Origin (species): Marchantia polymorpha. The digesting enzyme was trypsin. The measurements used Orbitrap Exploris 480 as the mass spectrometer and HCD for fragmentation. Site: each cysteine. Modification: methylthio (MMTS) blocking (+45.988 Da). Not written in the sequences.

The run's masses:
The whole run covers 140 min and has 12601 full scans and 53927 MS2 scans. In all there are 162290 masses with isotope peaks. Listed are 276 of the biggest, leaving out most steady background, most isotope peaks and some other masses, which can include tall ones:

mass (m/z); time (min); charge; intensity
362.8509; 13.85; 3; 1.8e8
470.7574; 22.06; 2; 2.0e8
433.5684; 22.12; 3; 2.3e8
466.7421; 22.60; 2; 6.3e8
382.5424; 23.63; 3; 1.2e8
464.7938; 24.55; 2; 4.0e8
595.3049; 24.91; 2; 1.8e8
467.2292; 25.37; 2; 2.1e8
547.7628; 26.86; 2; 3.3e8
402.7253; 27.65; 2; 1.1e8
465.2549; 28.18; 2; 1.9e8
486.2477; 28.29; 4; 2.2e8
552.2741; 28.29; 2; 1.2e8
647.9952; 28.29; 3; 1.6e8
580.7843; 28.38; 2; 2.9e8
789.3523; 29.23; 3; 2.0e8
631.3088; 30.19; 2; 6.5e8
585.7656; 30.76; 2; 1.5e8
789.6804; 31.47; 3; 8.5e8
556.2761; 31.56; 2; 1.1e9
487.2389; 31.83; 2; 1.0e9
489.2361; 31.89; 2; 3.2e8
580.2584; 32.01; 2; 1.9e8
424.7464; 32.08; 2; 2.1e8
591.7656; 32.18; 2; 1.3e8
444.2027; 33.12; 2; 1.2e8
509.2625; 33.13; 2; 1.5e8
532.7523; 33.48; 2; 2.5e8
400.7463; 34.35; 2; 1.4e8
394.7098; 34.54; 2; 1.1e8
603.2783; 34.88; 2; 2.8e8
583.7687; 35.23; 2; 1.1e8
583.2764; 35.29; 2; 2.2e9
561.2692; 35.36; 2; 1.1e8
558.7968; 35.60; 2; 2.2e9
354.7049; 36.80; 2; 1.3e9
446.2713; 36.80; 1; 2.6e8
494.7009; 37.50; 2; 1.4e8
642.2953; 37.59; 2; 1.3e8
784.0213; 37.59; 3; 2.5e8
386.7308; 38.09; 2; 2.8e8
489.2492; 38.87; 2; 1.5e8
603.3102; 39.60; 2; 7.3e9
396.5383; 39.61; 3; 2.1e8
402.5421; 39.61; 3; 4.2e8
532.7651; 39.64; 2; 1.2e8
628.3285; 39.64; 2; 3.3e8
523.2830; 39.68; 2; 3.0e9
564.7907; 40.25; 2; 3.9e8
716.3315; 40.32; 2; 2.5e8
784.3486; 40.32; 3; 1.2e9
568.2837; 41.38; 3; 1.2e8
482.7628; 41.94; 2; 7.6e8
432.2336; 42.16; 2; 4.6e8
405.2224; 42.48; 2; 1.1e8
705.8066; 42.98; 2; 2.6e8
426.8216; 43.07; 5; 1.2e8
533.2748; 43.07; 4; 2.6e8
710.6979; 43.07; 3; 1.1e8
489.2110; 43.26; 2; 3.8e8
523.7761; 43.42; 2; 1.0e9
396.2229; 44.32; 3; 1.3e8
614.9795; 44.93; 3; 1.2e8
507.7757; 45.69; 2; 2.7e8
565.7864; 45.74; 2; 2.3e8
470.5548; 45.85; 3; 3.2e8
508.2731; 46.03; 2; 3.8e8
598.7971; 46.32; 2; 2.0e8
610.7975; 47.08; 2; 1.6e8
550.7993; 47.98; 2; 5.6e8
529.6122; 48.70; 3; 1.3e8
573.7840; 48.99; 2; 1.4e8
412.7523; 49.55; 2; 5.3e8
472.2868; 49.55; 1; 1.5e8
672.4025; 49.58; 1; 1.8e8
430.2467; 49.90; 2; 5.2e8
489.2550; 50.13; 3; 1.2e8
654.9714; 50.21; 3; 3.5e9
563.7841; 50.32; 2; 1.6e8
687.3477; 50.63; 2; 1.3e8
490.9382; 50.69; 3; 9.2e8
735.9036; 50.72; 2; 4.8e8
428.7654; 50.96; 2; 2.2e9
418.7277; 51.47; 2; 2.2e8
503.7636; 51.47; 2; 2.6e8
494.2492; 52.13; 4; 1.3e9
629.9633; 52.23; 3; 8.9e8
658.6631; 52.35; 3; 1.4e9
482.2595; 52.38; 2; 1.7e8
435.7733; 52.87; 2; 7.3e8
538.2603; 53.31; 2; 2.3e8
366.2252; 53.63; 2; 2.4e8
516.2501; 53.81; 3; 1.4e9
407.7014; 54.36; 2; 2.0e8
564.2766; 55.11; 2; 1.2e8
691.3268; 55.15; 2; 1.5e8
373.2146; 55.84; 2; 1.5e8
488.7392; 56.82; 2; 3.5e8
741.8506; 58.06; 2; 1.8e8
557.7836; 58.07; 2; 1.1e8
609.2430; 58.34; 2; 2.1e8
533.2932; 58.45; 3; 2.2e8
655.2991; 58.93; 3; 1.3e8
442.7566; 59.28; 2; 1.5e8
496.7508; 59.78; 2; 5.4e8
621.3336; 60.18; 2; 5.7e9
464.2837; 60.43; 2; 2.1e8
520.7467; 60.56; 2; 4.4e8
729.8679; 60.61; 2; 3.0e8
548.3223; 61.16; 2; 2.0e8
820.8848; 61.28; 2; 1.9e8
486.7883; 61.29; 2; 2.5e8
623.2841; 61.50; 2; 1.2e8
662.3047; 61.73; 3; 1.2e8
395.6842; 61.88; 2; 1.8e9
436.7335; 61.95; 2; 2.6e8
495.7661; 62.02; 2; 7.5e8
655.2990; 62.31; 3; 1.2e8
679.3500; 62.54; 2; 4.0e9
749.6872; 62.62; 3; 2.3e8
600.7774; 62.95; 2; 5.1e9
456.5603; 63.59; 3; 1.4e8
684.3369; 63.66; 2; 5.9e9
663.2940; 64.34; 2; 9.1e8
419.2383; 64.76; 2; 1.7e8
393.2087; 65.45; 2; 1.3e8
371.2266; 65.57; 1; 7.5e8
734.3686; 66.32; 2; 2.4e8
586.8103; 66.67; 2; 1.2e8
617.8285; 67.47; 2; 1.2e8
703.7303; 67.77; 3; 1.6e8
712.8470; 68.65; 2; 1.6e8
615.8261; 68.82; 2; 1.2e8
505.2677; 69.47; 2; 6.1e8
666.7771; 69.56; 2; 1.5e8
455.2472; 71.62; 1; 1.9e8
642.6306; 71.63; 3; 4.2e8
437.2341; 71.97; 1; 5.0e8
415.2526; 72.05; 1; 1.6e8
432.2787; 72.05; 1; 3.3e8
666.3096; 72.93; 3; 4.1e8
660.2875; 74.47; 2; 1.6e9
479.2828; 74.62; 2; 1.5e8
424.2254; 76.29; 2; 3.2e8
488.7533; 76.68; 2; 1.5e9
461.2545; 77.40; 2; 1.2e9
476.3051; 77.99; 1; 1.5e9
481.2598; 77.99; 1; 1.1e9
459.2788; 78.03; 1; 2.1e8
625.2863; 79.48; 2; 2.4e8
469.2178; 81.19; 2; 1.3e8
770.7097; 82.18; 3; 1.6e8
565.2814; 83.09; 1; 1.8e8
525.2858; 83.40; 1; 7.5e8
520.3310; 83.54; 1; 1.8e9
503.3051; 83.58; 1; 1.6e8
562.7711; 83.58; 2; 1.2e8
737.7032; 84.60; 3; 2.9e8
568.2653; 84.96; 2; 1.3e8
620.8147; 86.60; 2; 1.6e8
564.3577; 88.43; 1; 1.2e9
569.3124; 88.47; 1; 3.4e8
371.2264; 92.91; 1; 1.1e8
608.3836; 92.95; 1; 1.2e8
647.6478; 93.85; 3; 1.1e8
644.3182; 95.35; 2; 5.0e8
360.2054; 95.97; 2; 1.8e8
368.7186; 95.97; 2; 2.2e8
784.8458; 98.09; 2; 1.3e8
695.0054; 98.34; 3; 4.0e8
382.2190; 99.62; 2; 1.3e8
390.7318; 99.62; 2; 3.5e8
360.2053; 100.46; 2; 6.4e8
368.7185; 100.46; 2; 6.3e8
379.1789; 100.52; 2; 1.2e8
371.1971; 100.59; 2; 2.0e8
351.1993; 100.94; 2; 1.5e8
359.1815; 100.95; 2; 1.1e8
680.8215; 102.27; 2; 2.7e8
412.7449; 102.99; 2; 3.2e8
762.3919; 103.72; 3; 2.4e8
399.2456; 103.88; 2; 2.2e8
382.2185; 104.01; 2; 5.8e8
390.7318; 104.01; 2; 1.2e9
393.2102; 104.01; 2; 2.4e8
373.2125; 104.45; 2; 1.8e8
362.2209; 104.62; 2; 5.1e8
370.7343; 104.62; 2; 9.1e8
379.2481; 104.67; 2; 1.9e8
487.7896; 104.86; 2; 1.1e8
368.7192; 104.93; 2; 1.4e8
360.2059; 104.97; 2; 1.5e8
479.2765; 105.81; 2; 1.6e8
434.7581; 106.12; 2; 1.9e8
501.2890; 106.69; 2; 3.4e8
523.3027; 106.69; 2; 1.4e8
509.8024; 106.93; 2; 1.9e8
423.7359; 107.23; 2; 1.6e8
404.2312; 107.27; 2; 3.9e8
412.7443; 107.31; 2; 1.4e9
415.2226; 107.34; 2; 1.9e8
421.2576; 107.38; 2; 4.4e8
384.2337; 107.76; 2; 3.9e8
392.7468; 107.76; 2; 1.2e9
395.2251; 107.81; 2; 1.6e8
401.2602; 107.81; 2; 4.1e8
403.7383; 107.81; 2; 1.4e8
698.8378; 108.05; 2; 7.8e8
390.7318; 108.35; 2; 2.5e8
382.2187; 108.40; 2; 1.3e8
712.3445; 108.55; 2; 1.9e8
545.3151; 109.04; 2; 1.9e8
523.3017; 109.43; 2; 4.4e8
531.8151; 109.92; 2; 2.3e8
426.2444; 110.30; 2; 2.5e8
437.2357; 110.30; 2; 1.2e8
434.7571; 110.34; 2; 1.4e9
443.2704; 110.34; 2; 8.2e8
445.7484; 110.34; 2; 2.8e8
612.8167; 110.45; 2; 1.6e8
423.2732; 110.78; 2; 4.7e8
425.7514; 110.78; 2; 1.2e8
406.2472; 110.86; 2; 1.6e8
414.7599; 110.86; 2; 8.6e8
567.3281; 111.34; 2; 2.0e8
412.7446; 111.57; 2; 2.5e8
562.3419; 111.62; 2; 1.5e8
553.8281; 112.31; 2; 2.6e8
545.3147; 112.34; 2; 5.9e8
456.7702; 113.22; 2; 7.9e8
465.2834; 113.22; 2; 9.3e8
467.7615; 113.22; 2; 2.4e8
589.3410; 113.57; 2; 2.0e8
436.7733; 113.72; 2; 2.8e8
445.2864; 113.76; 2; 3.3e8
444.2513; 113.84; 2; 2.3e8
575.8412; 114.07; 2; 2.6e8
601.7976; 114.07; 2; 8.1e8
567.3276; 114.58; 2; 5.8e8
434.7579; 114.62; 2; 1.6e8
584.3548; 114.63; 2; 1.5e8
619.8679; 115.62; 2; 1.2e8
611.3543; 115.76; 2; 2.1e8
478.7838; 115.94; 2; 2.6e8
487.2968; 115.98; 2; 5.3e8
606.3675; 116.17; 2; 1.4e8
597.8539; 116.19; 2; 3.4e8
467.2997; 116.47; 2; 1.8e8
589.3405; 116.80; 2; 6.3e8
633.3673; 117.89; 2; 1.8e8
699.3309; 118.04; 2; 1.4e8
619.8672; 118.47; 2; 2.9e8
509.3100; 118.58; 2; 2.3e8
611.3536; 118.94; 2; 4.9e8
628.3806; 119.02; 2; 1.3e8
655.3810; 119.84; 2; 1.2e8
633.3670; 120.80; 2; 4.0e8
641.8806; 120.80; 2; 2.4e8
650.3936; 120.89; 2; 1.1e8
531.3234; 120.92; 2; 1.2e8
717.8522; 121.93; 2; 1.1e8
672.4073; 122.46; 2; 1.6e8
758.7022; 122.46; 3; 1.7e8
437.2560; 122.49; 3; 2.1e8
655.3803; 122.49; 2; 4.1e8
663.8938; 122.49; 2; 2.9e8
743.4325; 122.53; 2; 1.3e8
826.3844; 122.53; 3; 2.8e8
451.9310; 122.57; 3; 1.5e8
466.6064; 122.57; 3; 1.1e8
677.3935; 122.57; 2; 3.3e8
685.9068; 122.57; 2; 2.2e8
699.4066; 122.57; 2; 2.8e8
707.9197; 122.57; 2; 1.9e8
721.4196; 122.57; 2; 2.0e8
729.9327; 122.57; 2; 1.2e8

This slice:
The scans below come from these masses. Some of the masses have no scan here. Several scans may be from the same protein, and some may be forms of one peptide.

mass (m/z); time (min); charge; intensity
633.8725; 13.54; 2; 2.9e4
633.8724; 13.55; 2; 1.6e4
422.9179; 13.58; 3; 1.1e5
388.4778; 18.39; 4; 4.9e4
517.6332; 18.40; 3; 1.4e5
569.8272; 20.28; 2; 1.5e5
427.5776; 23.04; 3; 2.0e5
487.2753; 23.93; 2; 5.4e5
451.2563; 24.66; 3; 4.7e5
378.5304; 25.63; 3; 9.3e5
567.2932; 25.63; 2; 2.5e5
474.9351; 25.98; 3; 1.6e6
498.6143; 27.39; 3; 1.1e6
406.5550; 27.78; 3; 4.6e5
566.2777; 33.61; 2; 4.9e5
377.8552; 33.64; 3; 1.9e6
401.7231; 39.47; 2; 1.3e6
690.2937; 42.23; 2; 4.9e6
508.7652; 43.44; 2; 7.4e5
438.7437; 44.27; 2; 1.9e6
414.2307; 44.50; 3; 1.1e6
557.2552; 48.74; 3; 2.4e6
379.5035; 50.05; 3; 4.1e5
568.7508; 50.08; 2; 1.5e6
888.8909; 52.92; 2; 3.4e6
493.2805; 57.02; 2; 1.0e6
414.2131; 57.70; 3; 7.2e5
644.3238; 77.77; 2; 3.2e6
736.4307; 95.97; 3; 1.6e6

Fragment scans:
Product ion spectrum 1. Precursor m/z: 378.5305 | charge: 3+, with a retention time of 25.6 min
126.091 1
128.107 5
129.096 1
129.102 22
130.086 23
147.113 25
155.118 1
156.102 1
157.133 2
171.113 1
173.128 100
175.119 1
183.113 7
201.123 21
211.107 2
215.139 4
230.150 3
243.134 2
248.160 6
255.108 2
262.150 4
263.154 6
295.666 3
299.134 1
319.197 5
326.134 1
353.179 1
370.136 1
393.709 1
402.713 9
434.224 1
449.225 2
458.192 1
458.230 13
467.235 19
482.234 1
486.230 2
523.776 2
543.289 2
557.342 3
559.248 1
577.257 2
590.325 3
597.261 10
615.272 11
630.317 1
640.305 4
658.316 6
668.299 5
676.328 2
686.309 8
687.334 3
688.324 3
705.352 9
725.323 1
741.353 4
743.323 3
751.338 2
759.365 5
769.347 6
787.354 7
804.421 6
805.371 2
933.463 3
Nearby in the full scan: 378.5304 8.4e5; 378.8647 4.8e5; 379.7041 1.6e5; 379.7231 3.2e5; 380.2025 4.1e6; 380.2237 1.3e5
Top candidate: SLEVDRDATK - 99%
Interpreted peaks:
y1+	147.113
y2+	248.160
y3+	319.197
y4+	434.224
y5+	590.325
y5++	295.666
y6+	705.352
y6++	353.179
y7+	804.421
y7++	402.713
y8+	933.463
y8++	467.235
y9++	523.776
b2+	201.123
y1-H2O+	129.102
y1-NH3+	130.086
y2-H2O+	230.150
y6-NH3+	688.324
y7-H2O++	393.709
y8-H2O++	458.230
b2-H2O+	183.113
a2+	173.128
internal-LE-CO	215.139
internal-LE	243.134
internal-VDRD	486.230

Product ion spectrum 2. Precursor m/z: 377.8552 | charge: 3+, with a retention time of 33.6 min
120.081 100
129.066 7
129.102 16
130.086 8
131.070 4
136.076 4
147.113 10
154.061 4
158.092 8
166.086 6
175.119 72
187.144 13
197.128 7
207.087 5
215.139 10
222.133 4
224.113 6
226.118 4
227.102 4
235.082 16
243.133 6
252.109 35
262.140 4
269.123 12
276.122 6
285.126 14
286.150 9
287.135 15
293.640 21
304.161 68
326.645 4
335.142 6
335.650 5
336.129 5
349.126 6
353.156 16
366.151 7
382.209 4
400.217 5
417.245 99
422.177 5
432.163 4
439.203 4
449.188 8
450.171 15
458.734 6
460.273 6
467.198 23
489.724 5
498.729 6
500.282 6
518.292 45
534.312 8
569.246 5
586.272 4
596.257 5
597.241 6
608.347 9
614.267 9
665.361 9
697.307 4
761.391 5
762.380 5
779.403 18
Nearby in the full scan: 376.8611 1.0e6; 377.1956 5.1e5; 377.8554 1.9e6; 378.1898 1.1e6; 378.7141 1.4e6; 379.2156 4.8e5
Top candidate: TNHNFTIER - 99%
Interpreted peaks:
y1+	175.119
y2+	304.161
y3+	417.245
y4+	518.292
y5+	665.361
y6+	779.403
y7++	458.734
b3+	353.156
b4+	467.198
b5+	614.267
y1-NH3+	158.092
y2-H2O+	286.150
y2-NH3+	287.135
y3-NH3+	400.217
y4-H2O+	500.282
y6-H2O+	761.391
y6-NH3+	762.380
b3-H2O+	335.142
b3-NH3+	336.129
b4-H2O+	449.188
b4-NH3+	450.171
b5-H2O+	596.257
b5-NH3+	597.241
b6-H2O+	697.307
a4+	439.203
a5+	586.272
internal-TI-CO	187.144
internal-TI-H2O	197.128
internal-TI	215.139
internal-NH-CO	224.113
internal-IE	243.133
internal-NH	252.109
internal-NHN	366.151
immonium F	120.081

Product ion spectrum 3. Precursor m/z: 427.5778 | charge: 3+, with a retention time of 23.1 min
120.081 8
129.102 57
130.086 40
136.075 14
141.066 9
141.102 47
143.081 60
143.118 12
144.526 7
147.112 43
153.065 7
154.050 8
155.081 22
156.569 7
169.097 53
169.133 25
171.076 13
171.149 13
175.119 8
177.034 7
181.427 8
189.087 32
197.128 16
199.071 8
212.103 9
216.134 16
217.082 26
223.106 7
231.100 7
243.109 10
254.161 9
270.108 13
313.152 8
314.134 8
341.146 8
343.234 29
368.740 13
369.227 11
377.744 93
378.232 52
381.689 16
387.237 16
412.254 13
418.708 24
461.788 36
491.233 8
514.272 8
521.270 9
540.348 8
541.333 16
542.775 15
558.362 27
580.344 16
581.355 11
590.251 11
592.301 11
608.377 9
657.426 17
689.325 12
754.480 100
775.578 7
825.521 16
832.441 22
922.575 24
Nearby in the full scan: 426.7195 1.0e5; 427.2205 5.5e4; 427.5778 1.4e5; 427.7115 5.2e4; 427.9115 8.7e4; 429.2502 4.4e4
Top candidate: AASEPAPVSKPVK - 99%
Interpreted peaks:
y1+	147.112
y3+	343.234
y5+	558.362
y6+	657.426
y7+	754.480
y7++	377.744
y8+	825.521
y9+	922.575
y9++	461.788
b2+	143.081
y1-H2O+	129.102
y1-NH3+	130.086
y5-H2O+	540.348
y5-NH3+	541.333
y7-H2O++	368.740
y7-NH3++	369.227
b3-H2O+	212.103
b4-H2O+	341.146
internal-PA-CO	141.102
internal-PA	169.097
internal-PV-CO	169.133
internal-SE-CO	189.087
internal-PV	197.128
internal-SE-H2O	199.071
internal-SK	216.134
internal-SE	217.082
internal-SEP	314.134
internal-PVSK	412.254
internal-PAPVSK	580.344
internal-PVSKPV	608.377

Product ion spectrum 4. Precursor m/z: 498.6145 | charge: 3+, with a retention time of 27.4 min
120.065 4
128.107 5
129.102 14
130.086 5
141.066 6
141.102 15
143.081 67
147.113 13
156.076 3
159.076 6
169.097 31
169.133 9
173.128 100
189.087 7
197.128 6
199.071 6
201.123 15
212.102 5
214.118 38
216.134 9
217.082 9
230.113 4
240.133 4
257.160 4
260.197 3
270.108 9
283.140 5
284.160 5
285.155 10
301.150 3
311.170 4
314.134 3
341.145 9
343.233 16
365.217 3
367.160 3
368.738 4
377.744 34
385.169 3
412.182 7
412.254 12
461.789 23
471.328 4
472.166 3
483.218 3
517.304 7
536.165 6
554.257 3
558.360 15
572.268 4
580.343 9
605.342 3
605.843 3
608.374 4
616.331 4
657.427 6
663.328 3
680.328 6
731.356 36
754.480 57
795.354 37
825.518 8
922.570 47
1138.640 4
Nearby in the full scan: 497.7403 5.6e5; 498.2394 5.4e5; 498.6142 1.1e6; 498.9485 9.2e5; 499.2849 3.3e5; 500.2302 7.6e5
Relative to scan 3, the neutral mass is about 213.11 Da heavier. Recurring here: scan 3's y3+, y5+, y6+, y7+, y7++, y8+, y9+ and y9++.
Top candidate: AAAAASEPAPVSKPVK - 99%
Interpreted peaks:
y1+	147.113
y3+	343.233
y4+	471.328
y5+	558.360
y6+	657.427
y7+	754.480
y7++	377.744
y8+	825.518
y9+	922.570
y9++	461.789
y11+	1138.640
y12++	605.342
b2+	143.081
b3+	214.118
b4+	285.155
b7+	572.268
y1-H2O+	129.102
y1-NH3+	130.086
y7-H2O++	368.738
y10-H2O++	517.304
b7-H2O+	554.257
a4+	257.160
internal-AS-H2O	141.066
internal-PA-CO	141.102
internal-AS	159.076
internal-PA	169.097
internal-PV-CO	169.133
internal-SE-CO	189.087
internal-PV	197.128
internal-SE-H2O	199.071
internal-AAS-H2O	212.102
internal-SK	216.134
internal-SE	217.082
internal-AAS	230.113
internal-PVS	284.160
internal-AAAS	301.150
internal-SEP	314.134
internal-PAPV	365.217
internal-ASEP	385.169
internal-PVSK	412.254
internal-PAPVSK	580.343
internal-PVSKPV	608.374
y12++ M+1	605.843

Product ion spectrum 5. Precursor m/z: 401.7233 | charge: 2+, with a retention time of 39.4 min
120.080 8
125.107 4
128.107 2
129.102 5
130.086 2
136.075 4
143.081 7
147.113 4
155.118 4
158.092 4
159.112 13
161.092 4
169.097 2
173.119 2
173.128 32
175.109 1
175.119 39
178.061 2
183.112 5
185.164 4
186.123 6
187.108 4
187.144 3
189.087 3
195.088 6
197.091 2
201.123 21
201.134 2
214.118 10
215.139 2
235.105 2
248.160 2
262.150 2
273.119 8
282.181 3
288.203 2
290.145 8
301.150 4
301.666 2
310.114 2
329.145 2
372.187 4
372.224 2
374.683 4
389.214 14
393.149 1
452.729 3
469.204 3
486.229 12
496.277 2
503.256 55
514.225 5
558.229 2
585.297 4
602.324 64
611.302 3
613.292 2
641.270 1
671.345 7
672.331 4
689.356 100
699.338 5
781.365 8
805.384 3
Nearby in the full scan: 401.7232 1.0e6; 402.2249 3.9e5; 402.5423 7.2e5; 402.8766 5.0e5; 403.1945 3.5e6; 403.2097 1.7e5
Top candidate: LSVNVDR - 99%
Interpreted peaks:
y1+	175.119
y2+	290.145
y3+	389.214
y4+	503.256
y5+	602.324
y5++	301.666
y6+	689.356
b2+	201.123
y1-NH3+	158.092
y2-NH3+	273.119
y3-NH3+	372.187
y4-NH3+	486.229
y5-NH3+	585.297
y6-H2O+	671.345
y6-NH3+	672.331
b2-H2O+	183.112
b3-H2O+	282.181
b5-NH3+	496.277
b6-NH3+	611.302
a2+	173.128
internal-SV-CO	159.112
internal-SV-H2O	169.097
internal-VN-CO	186.123
internal-SV	187.108
internal-VN	214.118
internal-SVN	301.150
internal-NVD	329.145

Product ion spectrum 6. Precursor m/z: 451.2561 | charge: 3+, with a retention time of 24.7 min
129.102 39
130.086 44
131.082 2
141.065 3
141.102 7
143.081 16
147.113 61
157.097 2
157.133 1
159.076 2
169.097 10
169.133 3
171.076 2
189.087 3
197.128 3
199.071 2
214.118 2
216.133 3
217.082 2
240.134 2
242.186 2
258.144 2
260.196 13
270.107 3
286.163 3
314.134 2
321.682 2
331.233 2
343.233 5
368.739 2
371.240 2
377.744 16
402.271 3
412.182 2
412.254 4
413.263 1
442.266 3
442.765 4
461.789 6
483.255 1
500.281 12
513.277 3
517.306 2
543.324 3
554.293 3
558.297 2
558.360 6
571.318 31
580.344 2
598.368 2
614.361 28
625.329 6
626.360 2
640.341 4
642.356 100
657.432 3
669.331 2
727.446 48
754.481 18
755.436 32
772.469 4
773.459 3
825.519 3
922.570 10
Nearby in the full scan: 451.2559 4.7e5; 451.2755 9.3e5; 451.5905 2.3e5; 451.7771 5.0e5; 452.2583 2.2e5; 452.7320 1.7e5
Compared with scan 3, the neutral mass is about 71.03 Da heavier. Recurring here: scan 3's y3+, y5+, y6+, y7+, y7++, y8+, y9+ and y9++.
Top candidate: AAASEPAPVSKPVK - 99%
Interpreted peaks:
y1+	147.113
y3+	343.233
y5+	558.360
y6+	657.432
y7+	754.481
y7++	377.744
y8+	825.519
y8++	413.263
y9+	922.570
y9++	461.789
b2+	143.081
b3+	214.118
y1-H2O+	129.102
y1-NH3+	130.086
y7-H2O++	368.739
y10-H2O++	517.306
b5-H2O+	412.182
internal-SEP	314.134
internal-PVSK	412.254
internal-PAPVSK	580.344

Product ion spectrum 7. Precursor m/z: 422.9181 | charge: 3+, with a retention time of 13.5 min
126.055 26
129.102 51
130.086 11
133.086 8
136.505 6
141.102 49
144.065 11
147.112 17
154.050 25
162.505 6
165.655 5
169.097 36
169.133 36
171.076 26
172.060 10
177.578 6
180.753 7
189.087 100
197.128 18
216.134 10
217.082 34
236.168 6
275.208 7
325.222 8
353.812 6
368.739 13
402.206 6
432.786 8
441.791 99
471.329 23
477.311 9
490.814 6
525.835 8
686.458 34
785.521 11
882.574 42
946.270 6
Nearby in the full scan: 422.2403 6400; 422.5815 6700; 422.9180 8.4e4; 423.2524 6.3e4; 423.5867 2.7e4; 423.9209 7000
Top candidate: SEPAPVSKPVKK - 99%
Interpreted peaks:
y1+	147.112
y2+	275.208
y4+	471.329
y4++	236.168
y6+	686.458
y7+	785.521
y8+	882.574
y8++	441.791
y9++	477.311
y10++	525.835
b2+	217.082
y1-H2O+	129.102
y1-NH3+	130.086
y8-H2O++	432.786
a2+	189.087
internal-PA-CO	141.102
internal-PA	169.097
internal-PV-CO	169.133
internal-PV	197.128
internal-SK	216.134
internal-KPV	325.222

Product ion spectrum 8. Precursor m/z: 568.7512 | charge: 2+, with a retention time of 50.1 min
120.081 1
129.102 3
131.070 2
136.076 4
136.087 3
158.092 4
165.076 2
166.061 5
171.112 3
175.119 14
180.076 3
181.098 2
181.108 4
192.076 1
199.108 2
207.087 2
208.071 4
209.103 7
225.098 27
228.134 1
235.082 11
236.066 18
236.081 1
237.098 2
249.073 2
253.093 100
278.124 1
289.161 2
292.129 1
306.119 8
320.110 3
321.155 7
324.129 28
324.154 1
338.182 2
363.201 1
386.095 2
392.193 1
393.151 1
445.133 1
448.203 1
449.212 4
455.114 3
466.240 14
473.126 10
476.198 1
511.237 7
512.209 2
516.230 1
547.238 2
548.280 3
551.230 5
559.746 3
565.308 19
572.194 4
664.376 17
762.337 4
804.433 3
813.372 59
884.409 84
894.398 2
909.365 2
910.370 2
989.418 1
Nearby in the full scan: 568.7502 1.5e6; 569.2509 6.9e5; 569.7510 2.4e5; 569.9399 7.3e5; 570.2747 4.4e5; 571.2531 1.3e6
Top candidate: DHACVVGAYR - 99%
Interpreted peaks:
y1+	175.119
y2+	338.182
y4+	466.240
y5+	565.308
y6+	664.376
y7+	813.372
y8+	884.409
y9++	511.237
b2+	253.093
b3+	324.129
b4+	473.126
b5+	572.194
y1-NH3+	158.092
y2-NH3+	321.155
y3-NH3+	392.193
y4-NH3+	449.212
y5-NH3+	548.280
b2-H2O+	235.082
b3-H2O+	306.119
b4-H2O+	455.114
a2+	225.098
a4+	445.133
p-H2O++	559.746
internal-HA-CO	181.108
internal-HA	209.103
internal-VGA	228.134
internal-CV	249.073
internal-GAY	292.129
internal-ACV	320.110
immonium Y	136.076

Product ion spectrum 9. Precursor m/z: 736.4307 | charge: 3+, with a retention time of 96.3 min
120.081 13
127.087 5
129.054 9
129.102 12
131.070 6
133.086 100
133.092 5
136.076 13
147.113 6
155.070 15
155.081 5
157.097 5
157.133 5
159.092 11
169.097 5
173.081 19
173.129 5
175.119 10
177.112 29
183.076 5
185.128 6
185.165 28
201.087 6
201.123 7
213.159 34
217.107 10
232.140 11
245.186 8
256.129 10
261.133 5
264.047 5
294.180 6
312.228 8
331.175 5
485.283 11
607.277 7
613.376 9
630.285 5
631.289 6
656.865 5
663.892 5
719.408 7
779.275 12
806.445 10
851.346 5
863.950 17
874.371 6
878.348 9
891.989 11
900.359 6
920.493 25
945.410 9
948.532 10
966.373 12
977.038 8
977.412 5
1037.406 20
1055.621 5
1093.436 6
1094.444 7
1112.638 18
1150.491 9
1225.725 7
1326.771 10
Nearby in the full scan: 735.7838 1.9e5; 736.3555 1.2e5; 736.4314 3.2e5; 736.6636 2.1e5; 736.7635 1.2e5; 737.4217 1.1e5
Top candidate: VIVIGDGQVTLGSEIIKPNVR - 99%
Interpreted peaks:
y1+	175.119
y4+	485.283
y5+	613.376
y9+	1055.621
y10+	1112.638
y11+	1225.725
y12+	1326.771
y12++	663.892
y17++	891.989
y18++	948.532
b2+	213.159
b3+	312.228
a2+	185.165

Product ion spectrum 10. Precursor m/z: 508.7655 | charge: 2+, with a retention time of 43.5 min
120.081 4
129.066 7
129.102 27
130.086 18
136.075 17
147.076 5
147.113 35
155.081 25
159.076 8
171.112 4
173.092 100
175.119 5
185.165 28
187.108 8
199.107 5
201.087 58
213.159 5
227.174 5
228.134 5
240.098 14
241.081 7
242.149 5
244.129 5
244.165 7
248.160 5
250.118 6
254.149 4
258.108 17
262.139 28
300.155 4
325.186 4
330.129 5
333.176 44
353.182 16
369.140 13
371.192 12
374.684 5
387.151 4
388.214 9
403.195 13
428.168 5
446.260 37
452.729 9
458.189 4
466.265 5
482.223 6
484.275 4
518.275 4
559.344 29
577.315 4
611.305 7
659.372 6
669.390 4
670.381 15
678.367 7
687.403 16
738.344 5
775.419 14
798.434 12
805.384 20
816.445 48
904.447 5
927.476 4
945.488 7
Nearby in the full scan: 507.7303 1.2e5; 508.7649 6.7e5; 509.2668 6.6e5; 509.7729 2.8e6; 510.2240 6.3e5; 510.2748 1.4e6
Top candidate: AEEQLLADK - 99%
Interpreted peaks:
y1+	147.113
y2+	262.139
y3+	333.176
y4+	446.260
y5+	559.344
y6+	687.403
y7+	816.445
y8+	945.488
b2+	201.087
b3+	330.129
b4+	458.189
y1-H2O+	129.102
y1-NH3+	130.086
y2-H2O+	244.129
y6-H2O+	669.390
y6-NH3+	670.381
y7-H2O+	798.434
y8-H2O+	927.476
a2+	173.092
internal-LL	227.174
internal-EQ-H2O	240.098
internal-QL	242.149
internal-EQ	258.108
internal-LAD	300.155
internal-EQL-H2O	353.182
internal-EEQ-H2O	369.140
internal-EQL	371.192
internal-EEQ	387.151
internal-EQLL	484.275

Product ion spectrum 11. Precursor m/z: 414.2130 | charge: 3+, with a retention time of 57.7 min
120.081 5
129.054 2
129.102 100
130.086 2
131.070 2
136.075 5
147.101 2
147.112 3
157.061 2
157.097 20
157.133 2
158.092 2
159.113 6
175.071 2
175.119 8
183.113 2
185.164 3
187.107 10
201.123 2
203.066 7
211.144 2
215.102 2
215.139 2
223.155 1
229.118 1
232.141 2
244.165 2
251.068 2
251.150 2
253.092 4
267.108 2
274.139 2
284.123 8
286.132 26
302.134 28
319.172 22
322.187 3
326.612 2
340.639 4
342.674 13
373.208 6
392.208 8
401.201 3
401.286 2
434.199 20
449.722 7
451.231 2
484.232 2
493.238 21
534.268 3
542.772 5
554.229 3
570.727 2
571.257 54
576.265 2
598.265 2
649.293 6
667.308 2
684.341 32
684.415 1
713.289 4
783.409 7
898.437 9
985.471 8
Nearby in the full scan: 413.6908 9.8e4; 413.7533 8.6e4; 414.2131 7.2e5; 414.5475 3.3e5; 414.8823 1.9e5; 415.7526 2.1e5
Top candidate: GVVSDVIHDSGR - 99%
Interpreted peaks:
y1+	175.119
y2+	232.141
y3+	319.172
y4+	434.199
y5+	571.257
y5++	286.132
y6+	684.341
y6++	342.674
y7+	783.409
y7++	392.208
y8+	898.437
y8++	449.722
y9+	985.471
y9++	493.238
y10++	542.772
b2+	157.097
y1-NH3+	158.092
y5-NH3+	554.229
y6-NH3+	667.308
y9-H2O++	484.232
a2+	129.102
internal-VS-CO	159.113
internal-SD-CO	175.071
internal-VS	187.107
internal-SD	203.066
internal-DV	215.102
internal-IH-CO	223.155
internal-IH	251.150
internal-HD	253.092
internal-VSD-H2O	284.123
internal-VSD	302.134
internal-VVSD	401.201

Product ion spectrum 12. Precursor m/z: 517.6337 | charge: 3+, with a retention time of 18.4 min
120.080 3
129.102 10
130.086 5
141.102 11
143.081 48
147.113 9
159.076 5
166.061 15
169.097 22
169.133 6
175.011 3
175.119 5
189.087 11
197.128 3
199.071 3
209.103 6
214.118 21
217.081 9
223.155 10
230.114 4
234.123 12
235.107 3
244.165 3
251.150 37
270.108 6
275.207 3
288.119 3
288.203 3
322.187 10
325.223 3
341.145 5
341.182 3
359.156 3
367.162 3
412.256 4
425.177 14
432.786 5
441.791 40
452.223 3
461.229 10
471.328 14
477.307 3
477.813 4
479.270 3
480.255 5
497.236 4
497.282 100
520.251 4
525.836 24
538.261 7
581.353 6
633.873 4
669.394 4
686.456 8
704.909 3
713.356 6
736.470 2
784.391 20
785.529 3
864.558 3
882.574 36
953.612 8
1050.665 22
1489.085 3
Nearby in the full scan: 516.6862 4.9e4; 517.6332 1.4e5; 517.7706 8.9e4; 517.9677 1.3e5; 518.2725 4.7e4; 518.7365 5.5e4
Compared with scan 6, the neutral mass is about 199.13 Da heavier. The peaks in common include that scan's b2+, b3+ and y1+. Shifted by that mass, divided by the ion's charge: scan 6's y7+ to 953.612 (y9+ here), y7++ to 477.307 (y9++ here).
Top candidate: AAAASEPAPVSKPVKK - 99%
Interpreted peaks:
y1+	147.113
y2+	275.207
y4+	471.328
y6+	686.456
y7+	785.529
y8+	882.574
y8++	441.791
y9+	953.612
y9++	477.307
y10+	1050.665
y10++	525.836
y12++	633.873
y13++	669.394
y14++	704.909
b2+	143.081
b3+	214.118
y1-H2O+	129.102
y1-NH3+	130.086
y8-H2O+	864.558
y8-H2O++	432.786
y11-H2O++	581.353
internal-AAS	230.114
internal-ASE-H2O	270.108
internal-ASE	288.119
internal-KPV	325.223
internal-AASE	359.156
internal-PVSK	412.256

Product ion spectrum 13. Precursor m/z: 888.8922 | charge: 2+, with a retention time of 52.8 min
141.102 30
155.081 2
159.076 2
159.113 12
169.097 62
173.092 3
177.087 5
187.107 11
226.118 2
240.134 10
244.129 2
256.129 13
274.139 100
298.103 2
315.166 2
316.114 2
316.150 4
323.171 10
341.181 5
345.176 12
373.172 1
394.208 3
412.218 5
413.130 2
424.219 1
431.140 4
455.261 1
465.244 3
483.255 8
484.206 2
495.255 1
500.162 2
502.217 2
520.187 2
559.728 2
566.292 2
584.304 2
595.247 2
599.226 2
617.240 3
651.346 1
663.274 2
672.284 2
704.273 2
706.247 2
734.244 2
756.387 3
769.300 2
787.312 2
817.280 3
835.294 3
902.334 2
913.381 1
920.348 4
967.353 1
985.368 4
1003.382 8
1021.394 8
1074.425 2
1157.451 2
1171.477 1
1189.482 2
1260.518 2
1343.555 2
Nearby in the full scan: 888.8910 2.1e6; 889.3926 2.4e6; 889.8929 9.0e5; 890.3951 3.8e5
Top candidate: SVEGEDSTDTPAATAAPAS - 99%
Interpreted peaks:
y2+	177.087
y3+	274.139
y4+	345.176
y9+	756.387
b2+	187.107
b3+	316.150
b4+	373.172
b5+	502.217
b6+	617.240
b7+	704.273
b9+	920.348
b10+	1021.394
b12+	1189.482
b13+	1260.518
y2-H2O+	159.076
y3-H2O+	256.129
b2-H2O+	169.097
b5-H2O+	484.206
b6-H2O+	599.226
b8-H2O+	787.312
b9-H2O+	902.334
b10-H2O+	1003.382
b12-H2O+	1171.477
b14-H2O+	1343.555
a2+	159.113
internal-AT-H2O	155.081
internal-AT	173.092
internal-AAT-H2O	226.118
internal-PAA	240.134
internal-AAT	244.129
internal-EGE-H2O	298.103
internal-AATA	315.166
internal-EGE	316.114
internal-TPAA	341.181
internal-PAATA	412.218
internal-EGED	431.140
internal-PAATAA	483.255

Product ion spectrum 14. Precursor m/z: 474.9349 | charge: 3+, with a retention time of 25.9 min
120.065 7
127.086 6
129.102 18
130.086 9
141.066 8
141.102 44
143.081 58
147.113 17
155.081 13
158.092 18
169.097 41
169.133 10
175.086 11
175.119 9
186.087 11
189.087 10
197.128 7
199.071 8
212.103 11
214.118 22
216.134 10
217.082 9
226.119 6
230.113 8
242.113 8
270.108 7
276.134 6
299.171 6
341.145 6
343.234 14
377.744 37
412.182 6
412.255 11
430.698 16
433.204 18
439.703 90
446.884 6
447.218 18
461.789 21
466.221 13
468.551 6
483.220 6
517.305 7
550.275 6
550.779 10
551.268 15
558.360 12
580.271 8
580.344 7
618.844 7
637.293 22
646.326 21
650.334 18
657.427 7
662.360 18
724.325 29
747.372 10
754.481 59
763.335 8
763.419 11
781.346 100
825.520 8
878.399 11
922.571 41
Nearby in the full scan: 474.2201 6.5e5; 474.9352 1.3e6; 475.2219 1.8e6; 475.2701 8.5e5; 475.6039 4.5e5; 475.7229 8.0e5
Against scan 6, the neutral mass is about 71.04 Da heavier. The peaks in common include that scan's y3+, y5+, y6+, y7+, y7++, y8+, y9+ and y9++.
Top candidate: AAAASEPAPVSKPVK - 99%
Interpreted peaks:
y1+	147.113
y3+	343.234
y5+	558.360
y6+	657.427
y7+	754.481
y7++	377.744
y8+	825.520
y9+	922.571
y9++	461.789
b2+	143.081
b3+	214.118
y1-H2O+	129.102
y1-NH3+	130.086
y10-H2O++	517.305
b6-H2O+	483.220
b7-H2O+	580.271
internal-AAS-H2O	212.103
internal-AAS	230.113
internal-PVSK	412.255
internal-PAPVSK	580.344

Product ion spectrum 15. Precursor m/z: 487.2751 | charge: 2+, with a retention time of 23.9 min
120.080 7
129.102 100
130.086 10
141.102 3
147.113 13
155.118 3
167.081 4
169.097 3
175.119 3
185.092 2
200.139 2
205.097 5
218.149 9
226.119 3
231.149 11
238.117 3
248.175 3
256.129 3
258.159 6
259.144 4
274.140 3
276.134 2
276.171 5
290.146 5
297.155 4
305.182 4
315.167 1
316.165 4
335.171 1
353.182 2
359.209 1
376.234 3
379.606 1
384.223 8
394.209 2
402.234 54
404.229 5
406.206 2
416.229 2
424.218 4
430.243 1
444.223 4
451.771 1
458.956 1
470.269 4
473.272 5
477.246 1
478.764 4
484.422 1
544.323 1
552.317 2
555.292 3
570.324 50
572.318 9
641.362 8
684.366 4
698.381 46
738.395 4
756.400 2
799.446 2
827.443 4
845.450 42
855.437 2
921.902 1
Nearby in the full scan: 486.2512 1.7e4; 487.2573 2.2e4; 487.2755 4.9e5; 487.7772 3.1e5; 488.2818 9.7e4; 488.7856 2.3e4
Top candidate: KFGAPAPSAK - 99%
Interpreted peaks:
y1+	147.113
y2+	218.149
y3+	305.182
y4+	402.234
y5+	473.272
y6+	570.324
y7+	641.362
y8+	698.381
y9+	845.450
b2+	276.171
b4+	404.229
b6+	572.318
b8+	756.400
b9+	827.443
y1-H2O+	129.102
y1-NH3+	130.086
y2-H2O+	200.139
y4-H2O+	384.223
y6-H2O+	552.317
b2-H2O+	258.159
b2-NH3+	259.144
b3-NH3+	316.165
b6-NH3+	555.292
b8-H2O+	738.395
a2+	248.175
a4+	376.234
a6+	544.323
a9+	799.446
p-NH3++	478.764
internal-AP-CO	141.102
internal-PS-H2O	167.081
internal-AP	169.097
internal-PS	185.092
internal-FG	205.097
internal-GAP	226.119
internal-APS-H2O	238.117
internal-APS	256.129
internal-FGA	276.134
internal-GAPA	297.155
internal-PAPS	353.182
internal-PAPSA	424.218
immonium F	120.080

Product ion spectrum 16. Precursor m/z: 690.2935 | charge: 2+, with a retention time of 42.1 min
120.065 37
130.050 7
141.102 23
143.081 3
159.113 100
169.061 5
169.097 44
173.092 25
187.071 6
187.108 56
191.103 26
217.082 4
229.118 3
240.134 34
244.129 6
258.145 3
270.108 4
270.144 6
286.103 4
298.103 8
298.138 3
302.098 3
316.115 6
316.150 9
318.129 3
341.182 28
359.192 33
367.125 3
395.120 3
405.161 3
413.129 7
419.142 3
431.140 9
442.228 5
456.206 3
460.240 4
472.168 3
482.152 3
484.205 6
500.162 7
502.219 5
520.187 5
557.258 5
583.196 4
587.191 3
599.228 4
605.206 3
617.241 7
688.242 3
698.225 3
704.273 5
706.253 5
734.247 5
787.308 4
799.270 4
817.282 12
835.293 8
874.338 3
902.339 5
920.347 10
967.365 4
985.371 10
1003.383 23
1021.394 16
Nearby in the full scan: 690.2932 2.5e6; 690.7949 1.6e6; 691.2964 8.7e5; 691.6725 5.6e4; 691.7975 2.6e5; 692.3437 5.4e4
Compared with scan 13, the neutral mass is about 397.20 Da lighter. Shared peaks include that scan's b2+, b3+, b5+, b6+, b7+, b9+ and b10+. Shifted by that mass: scan 13's y9+ to 359.192 (y4+ here).
Top candidate: SVEGEDSTDTPAAT - 99%
Interpreted peaks:
y1+	120.065
y2+	191.103
y4+	359.192
y5+	460.240
b2+	187.108
b3+	316.150
b5+	502.219
b6+	617.241
b7+	704.273
b9+	920.347
b10+	1021.394
y2-H2O+	173.092
y3-H2O+	244.129
y4-H2O+	341.182
y5-H2O+	442.228
y6-H2O+	557.258
b2-H2O+	169.097
b3-H2O+	298.138
b5-H2O+	484.205
b6-H2O+	599.228
b8-H2O+	787.308
b9-H2O+	902.339
b10-H2O+	1003.383
a2+	159.113
internal-AA	143.081
internal-EG-H2O	169.061
internal-EG	187.071
internal-TD	217.082
internal-VE	229.118
internal-PAA	240.134
internal-TPA	270.144
internal-EGE-H2O	298.103
internal-GED	302.098
internal-EGE	316.115
internal-TDT	318.129
internal-STDT	405.161
internal-DSTD	419.142
internal-EGED	431.140

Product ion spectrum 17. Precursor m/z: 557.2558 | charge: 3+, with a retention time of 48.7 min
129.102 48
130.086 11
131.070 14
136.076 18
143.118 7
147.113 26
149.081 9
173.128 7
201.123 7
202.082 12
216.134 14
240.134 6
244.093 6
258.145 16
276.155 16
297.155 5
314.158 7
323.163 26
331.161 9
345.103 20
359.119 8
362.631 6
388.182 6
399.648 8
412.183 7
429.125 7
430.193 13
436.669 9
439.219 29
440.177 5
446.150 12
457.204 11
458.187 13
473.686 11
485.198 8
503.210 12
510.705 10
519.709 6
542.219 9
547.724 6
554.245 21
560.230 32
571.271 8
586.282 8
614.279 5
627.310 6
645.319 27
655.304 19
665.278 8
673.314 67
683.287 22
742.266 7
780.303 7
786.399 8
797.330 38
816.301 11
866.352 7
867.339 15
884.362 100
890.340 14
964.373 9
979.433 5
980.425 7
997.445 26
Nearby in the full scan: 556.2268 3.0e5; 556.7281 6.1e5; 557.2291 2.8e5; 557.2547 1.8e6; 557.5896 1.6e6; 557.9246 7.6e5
Top candidate: SKDGDGILSNEDYEK - 99%
Interpreted peaks:
y1+	147.113
y2+	276.155
y3+	439.219
y4+	554.245
y5+	683.287
y6+	797.330
y7+	884.362
y8+	997.445
b2+	216.134
b3+	331.161
b4+	388.182
b5+	503.210
b6+	560.230
b7+	673.314
b8+	786.399
y1-H2O+	129.102
y1-NH3+	130.086
y2-H2O+	258.145
y5-H2O+	665.278
y6-NH3+	780.303
y7-H2O+	866.352
y7-NH3+	867.339
y8-H2O+	979.433
y8-NH3+	980.425
b5-H2O+	485.198
b6-H2O+	542.219
b7-H2O+	655.304
a7+	645.319
internal-LS-CO	173.128
internal-LS	201.123
internal-SN	202.082
internal-NE	244.093
internal-DGDG	345.103
internal-NED	359.119
internal-SNED	446.150
immonium Y	136.076

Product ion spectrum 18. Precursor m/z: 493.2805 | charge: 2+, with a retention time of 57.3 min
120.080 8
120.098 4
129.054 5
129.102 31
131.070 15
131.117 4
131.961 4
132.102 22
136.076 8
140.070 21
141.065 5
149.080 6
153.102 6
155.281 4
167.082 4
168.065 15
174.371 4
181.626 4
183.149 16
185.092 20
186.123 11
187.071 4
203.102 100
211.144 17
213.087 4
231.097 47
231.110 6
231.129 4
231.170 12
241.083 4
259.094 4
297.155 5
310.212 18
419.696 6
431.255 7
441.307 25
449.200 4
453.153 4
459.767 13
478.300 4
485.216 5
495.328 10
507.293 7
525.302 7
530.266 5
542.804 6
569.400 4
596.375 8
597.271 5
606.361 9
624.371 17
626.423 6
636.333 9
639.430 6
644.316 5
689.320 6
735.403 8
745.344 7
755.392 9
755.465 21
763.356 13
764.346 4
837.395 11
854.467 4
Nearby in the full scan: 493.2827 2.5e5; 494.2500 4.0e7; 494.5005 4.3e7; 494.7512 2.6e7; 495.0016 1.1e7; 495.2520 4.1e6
Top candidate: TEEGKPLVL - 99%
Interpreted peaks:
y1+	132.102
y2+	231.170
y4+	441.307
y5+	569.400
y6+	626.423
y7+	755.465
b2+	231.097
b7+	755.392
b8+	854.467
b2-H2O+	213.087
a2+	203.102
internal-PLV	310.212

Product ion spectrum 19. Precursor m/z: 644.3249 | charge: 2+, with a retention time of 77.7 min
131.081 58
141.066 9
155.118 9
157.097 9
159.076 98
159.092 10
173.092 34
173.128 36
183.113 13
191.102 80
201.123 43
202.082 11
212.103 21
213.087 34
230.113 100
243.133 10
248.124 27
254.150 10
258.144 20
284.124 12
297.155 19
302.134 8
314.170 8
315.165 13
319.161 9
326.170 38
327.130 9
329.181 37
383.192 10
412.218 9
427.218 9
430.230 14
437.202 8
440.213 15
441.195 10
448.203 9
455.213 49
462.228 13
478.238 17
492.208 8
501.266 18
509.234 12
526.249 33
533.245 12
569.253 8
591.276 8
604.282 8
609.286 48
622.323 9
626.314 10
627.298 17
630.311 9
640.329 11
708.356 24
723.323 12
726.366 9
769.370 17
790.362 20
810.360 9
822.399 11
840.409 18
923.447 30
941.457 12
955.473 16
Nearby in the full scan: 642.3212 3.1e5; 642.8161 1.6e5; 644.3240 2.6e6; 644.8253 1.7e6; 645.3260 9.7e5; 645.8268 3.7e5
Top candidate: LSNPDLEATVGTA - 99%
Interpreted peaks:
y2+	191.102
y3+	248.124
b2+	201.123
b3+	315.165
b4+	412.218
b6+	640.329
b7+	769.370
b8+	840.409
b9+	941.457
y2-H2O+	173.092
y3-H2O+	230.113
y4-H2O+	329.181
y5-H2O+	430.230
y6-H2O+	501.266
y7-H2O+	630.311
y10-H2O+	955.473
b2-H2O+	183.113
b3-H2O+	297.155
b5-H2O+	509.234
b6-H2O+	622.323
b8-H2O+	822.399
b9-H2O+	923.447
a2+	173.128
internal-GT-CO	131.081
internal-GT-H2O	141.066
internal-VG	157.097
internal-GT	159.076
internal-SN	202.082
internal-NP	212.103
internal-PD	213.087
internal-LE	243.133
internal-TVG	258.144
internal-EAT-H2O	284.124
internal-EAT	302.134
internal-LEA	314.170
internal-PDL	326.170
internal-NPD	327.130
internal-NPDL	440.213
internal-PDLE	455.213
internal-PDLEA	526.249
internal-PDLEAT	627.298

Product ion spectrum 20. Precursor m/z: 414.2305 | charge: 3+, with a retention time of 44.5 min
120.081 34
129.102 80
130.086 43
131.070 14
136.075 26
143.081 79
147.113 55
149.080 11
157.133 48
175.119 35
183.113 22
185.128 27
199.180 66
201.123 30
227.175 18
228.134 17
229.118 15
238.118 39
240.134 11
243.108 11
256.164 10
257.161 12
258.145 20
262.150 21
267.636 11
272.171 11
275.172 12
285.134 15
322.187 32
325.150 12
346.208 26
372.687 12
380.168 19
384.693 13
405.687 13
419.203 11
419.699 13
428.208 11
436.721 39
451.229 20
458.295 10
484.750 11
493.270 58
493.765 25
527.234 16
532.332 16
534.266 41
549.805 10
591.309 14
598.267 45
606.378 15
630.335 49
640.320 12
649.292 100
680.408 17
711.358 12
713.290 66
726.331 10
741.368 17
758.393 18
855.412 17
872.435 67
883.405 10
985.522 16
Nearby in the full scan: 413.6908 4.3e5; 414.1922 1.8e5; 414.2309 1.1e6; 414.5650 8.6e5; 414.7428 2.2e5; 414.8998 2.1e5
Top candidate: AALLNQHFAQK - 99%
Interpreted peaks:
y1+	147.113
y2+	275.172
y3+	346.208
y5+	630.335
y6+	758.393
y7+	872.435
y7++	436.721
y8+	985.522
y9++	549.805
b2+	143.081
b3+	256.164
y1-H2O+	129.102
y1-NH3+	130.086
y2-H2O+	257.161
y2-NH3+	258.145
y6-NH3+	741.368
y7-NH3+	855.412
y7-NH3++	428.208
y8-NH3++	484.750
internal-NQH	380.168
internal-NQHF	527.234
immonium F	120.081

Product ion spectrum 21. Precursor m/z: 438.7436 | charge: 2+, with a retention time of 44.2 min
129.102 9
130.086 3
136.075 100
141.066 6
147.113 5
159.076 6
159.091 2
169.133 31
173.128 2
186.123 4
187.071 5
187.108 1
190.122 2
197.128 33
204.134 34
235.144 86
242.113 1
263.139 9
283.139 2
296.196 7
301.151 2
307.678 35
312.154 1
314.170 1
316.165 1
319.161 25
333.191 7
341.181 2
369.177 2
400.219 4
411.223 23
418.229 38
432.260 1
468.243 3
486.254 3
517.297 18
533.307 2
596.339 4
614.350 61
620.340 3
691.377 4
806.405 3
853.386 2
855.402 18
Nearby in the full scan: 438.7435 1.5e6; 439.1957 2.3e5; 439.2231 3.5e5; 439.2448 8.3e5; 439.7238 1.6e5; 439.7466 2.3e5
Top candidate: YVPVVDGK - 99%
Interpreted peaks:
y1+	147.113
y2+	204.134
y3+	319.161
y4+	418.229
y5+	517.297
y6+	614.350
y6++	307.678
b2+	263.139
y1-H2O+	129.102
y1-NH3+	130.086
y2-H2O+	186.123
y2-NH3+	187.108
y3-H2O+	301.151
y4-H2O+	400.219
y6-H2O+	596.339
a2+	235.144
internal-VP-CO	169.133
internal-VP	197.128
internal-VPV	296.196
internal-VVD	314.170
internal-PVVD	411.223
internal-PVVDG	468.243
immonium Y	136.075

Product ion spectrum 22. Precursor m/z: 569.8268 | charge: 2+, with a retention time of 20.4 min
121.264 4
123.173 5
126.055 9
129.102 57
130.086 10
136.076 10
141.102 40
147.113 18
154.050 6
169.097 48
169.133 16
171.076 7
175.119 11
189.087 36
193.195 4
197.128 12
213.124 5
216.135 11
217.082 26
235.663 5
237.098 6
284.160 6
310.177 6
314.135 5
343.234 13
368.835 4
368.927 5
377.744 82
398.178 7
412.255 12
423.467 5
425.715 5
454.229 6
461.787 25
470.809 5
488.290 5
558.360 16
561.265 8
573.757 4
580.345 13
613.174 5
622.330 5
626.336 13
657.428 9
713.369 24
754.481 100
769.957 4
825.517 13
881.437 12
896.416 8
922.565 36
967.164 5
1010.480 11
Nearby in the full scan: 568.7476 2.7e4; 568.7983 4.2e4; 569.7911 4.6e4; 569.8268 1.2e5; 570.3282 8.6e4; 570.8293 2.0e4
Against scan 7, this peptide measures about 128.09 Da lighter. Shared peaks include that scan's b2+ and y1+. Shifted by that mass, divided by the ion's charge: that scan's y4+ to 343.234 (y3+ here), y6+ to 558.360 (y5+ here), y7+ to 657.428 (y6+ here), y8+ to 754.481 (y7+ here), y8++ to 377.744 (y7++ here).
Top candidate: SEPAPVSKPVK - 99%
Interpreted peaks:
y1+	147.113
y3+	343.234
y5+	558.360
y6+	657.428
y7+	754.481
y7++	377.744
y8+	825.517
y9+	922.565
y9++	461.787
b2+	217.082
b3+	314.135
y1-H2O+	129.102
y1-NH3+	130.086
a2+	189.087
internal-PA-CO	141.102
internal-PA	169.097
internal-PV-CO	169.133
internal-PV	197.128
internal-SK	216.135
internal-PVS	284.160
internal-PVSK	412.255
internal-PAPVSK	580.345

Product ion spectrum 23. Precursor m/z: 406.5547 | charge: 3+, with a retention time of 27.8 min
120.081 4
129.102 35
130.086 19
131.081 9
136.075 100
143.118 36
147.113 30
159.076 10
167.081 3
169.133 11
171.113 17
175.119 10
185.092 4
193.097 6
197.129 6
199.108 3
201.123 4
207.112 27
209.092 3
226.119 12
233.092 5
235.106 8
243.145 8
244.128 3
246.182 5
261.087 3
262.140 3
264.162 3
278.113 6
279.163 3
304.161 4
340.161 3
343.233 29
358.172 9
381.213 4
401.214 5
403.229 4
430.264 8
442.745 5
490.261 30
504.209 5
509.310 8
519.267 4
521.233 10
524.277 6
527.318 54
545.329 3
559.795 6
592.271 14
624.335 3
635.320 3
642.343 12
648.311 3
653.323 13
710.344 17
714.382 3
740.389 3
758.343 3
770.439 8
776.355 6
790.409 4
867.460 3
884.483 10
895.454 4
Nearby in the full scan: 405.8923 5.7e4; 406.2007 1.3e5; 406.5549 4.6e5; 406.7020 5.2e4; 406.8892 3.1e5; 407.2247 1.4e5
Top candidate: VAYNKDPSPVK - 99%
Interpreted peaks:
y1+	147.113
y2+	246.182
y3+	343.233
y4+	430.264
y5+	527.318
y5++	264.162
y6+	642.343
y7+	770.439
y8+	884.483
y8++	442.745
y9++	524.277
y10++	559.795
b2+	171.113
y1-H2O+	129.102
y1-NH3+	130.086
y5-H2O+	509.310
y6-H2O+	624.335
y8-NH3+	867.460
a2+	143.118
internal-PS-H2O	167.081
internal-PV-CO	169.133
internal-PS	185.092
internal-PV	197.129
internal-AY-CO	207.112
internal-AY	235.106
internal-NK	243.145
internal-KD	244.128
internal-YN	278.113
internal-NKD	358.172
internal-PSPV	381.213
internal-YNKD	521.233
immonium Y	136.075

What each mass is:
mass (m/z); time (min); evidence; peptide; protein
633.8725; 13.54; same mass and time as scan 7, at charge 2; SEPAPVSKPVKK; ADP,ATP carrier protein (A0A176VMV4)
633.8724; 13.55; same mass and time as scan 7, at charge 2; SEPAPVSKPVKK; ADP,ATP carrier protein (A0A176VMV4)
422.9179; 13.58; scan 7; SEPAPVSKPVKK; ADP,ATP carrier protein (A0A176VMV4)
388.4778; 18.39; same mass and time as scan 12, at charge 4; AAAASEPAPVSKPVKK; ADP,ATP carrier protein (A0A176VMV4)
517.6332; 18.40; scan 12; AAAASEPAPVSKPVKK; ADP,ATP carrier protein (A0A176VMV4)
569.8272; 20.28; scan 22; SEPAPVSKPVK; ADP,ATP carrier protein (A0A176VMV4)
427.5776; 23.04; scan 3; AASEPAPVSKPVK; ADP,ATP carrier protein (A0A176VMV4)
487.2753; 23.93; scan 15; KFGAPAPSAK; glutamate--tRNA ligase (A0A176VXX8)
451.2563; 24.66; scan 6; AAASEPAPVSKPVK; ADP,ATP carrier protein (A0A176VMV4)
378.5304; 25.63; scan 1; SLEVDRDATK; HslU--HslV peptidase (A0AAF6BSM5)
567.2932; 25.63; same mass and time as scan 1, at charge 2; SLEVDRDATK; HslU--HslV peptidase (A0AAF6BSM5)
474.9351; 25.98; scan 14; AAAASEPAPVSKPVK; ADP,ATP carrier protein (A0A176VMV4)
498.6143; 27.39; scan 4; AAAAASEPAPVSKPVK; ADP,ATP carrier protein (A0A176VMV4)
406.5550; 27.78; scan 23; VAYNKDPSPVK; a variant or close relative of Aspartate aminotransferase (A0A176WEN9)
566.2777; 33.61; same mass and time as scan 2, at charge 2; TNHNFTIER; HslU--HslV peptidase (A0AAF6BSM5)
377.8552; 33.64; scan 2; TNHNFTIER; HslU--HslV peptidase (A0AAF6BSM5)
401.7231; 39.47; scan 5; LSVNVDR; Protein SDA1 (A0AAF6BJF2)
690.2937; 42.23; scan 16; SVEGEDSTDTPAAT; ADP,ATP carrier protein (A0A176VMV4)
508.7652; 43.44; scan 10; AEEQLLADK; Aspartate aminotransferase (A0A176WEN9)
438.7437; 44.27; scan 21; YVPVVDGK; ADP,ATP carrier protein (A0A176VMV4)
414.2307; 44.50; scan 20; AALLNQHFAQK; glutamate--tRNA ligase (A0A176VXX8)
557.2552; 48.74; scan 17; SKDGDGILSNEDYEK; Protein SDA1 (A0AAF6BJF2)
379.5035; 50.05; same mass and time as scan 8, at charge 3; DHACVVGAYR; rRNA 2'-O-methyltransferase fibrillarin (A0A176VMA2)
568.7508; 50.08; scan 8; DHACVVGAYR; rRNA 2'-O-methyltransferase fibrillarin (A0A176VMA2)
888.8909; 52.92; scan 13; SVEGEDSTDTPAATAAPAS; ADP,ATP carrier protein (A0A176VMV4)
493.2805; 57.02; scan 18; TEEGKPLVL; Aspartate aminotransferase (A0A176WEN9)
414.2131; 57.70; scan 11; GVVSDVIHDSGR; Ribosomal protein L2 C-terminal domain-containing protein (A0A176WA27)
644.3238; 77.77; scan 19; LSNPDLEATVGTA; HslU--HslV peptidase (A0AAF6BSM5)
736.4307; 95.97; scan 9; VIVIGDGQVTLGSEIIKPNVR; HslU--HslV peptidase (A0AAF6BSM5)

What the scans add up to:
- Scans 1, 2, 9 and 19: 4 peptides of HslU--HslV peptidase (Mp_6g16250, A0AAF6BSM5). These scans cover residues 67-87, 218-226 and 234-256 of its 261 residues.
- Scans 3, 4, 6, 7, 12, 13, 14, 16, 21 and 22: 10 peptides of ADP,ATP carrier protein (AXG93_3491s1200, A0A176VMV4). These scans cover residues 124-140, 667-674 and 698-716 of its 716 residues.
- Scans 5 and 17: 2 peptides of Protein SDA1 (Mp_5g17670, A0AAF6BJF2). These scans cover residues 263-269 and 646-660 of its 795 residues.
- Scans 10, 18 and 23: 3 peptides of Aspartate aminotransferase (AXG93_3384s1440, A0A176WEN9) or of its close relatives.
- Scans 15 and 20: 2 peptides of glutamate--tRNA ligase (AXG93_3217s1490, A0A176VXX8). These scans cover residues 170-179 and 233-243 of its 727 residues.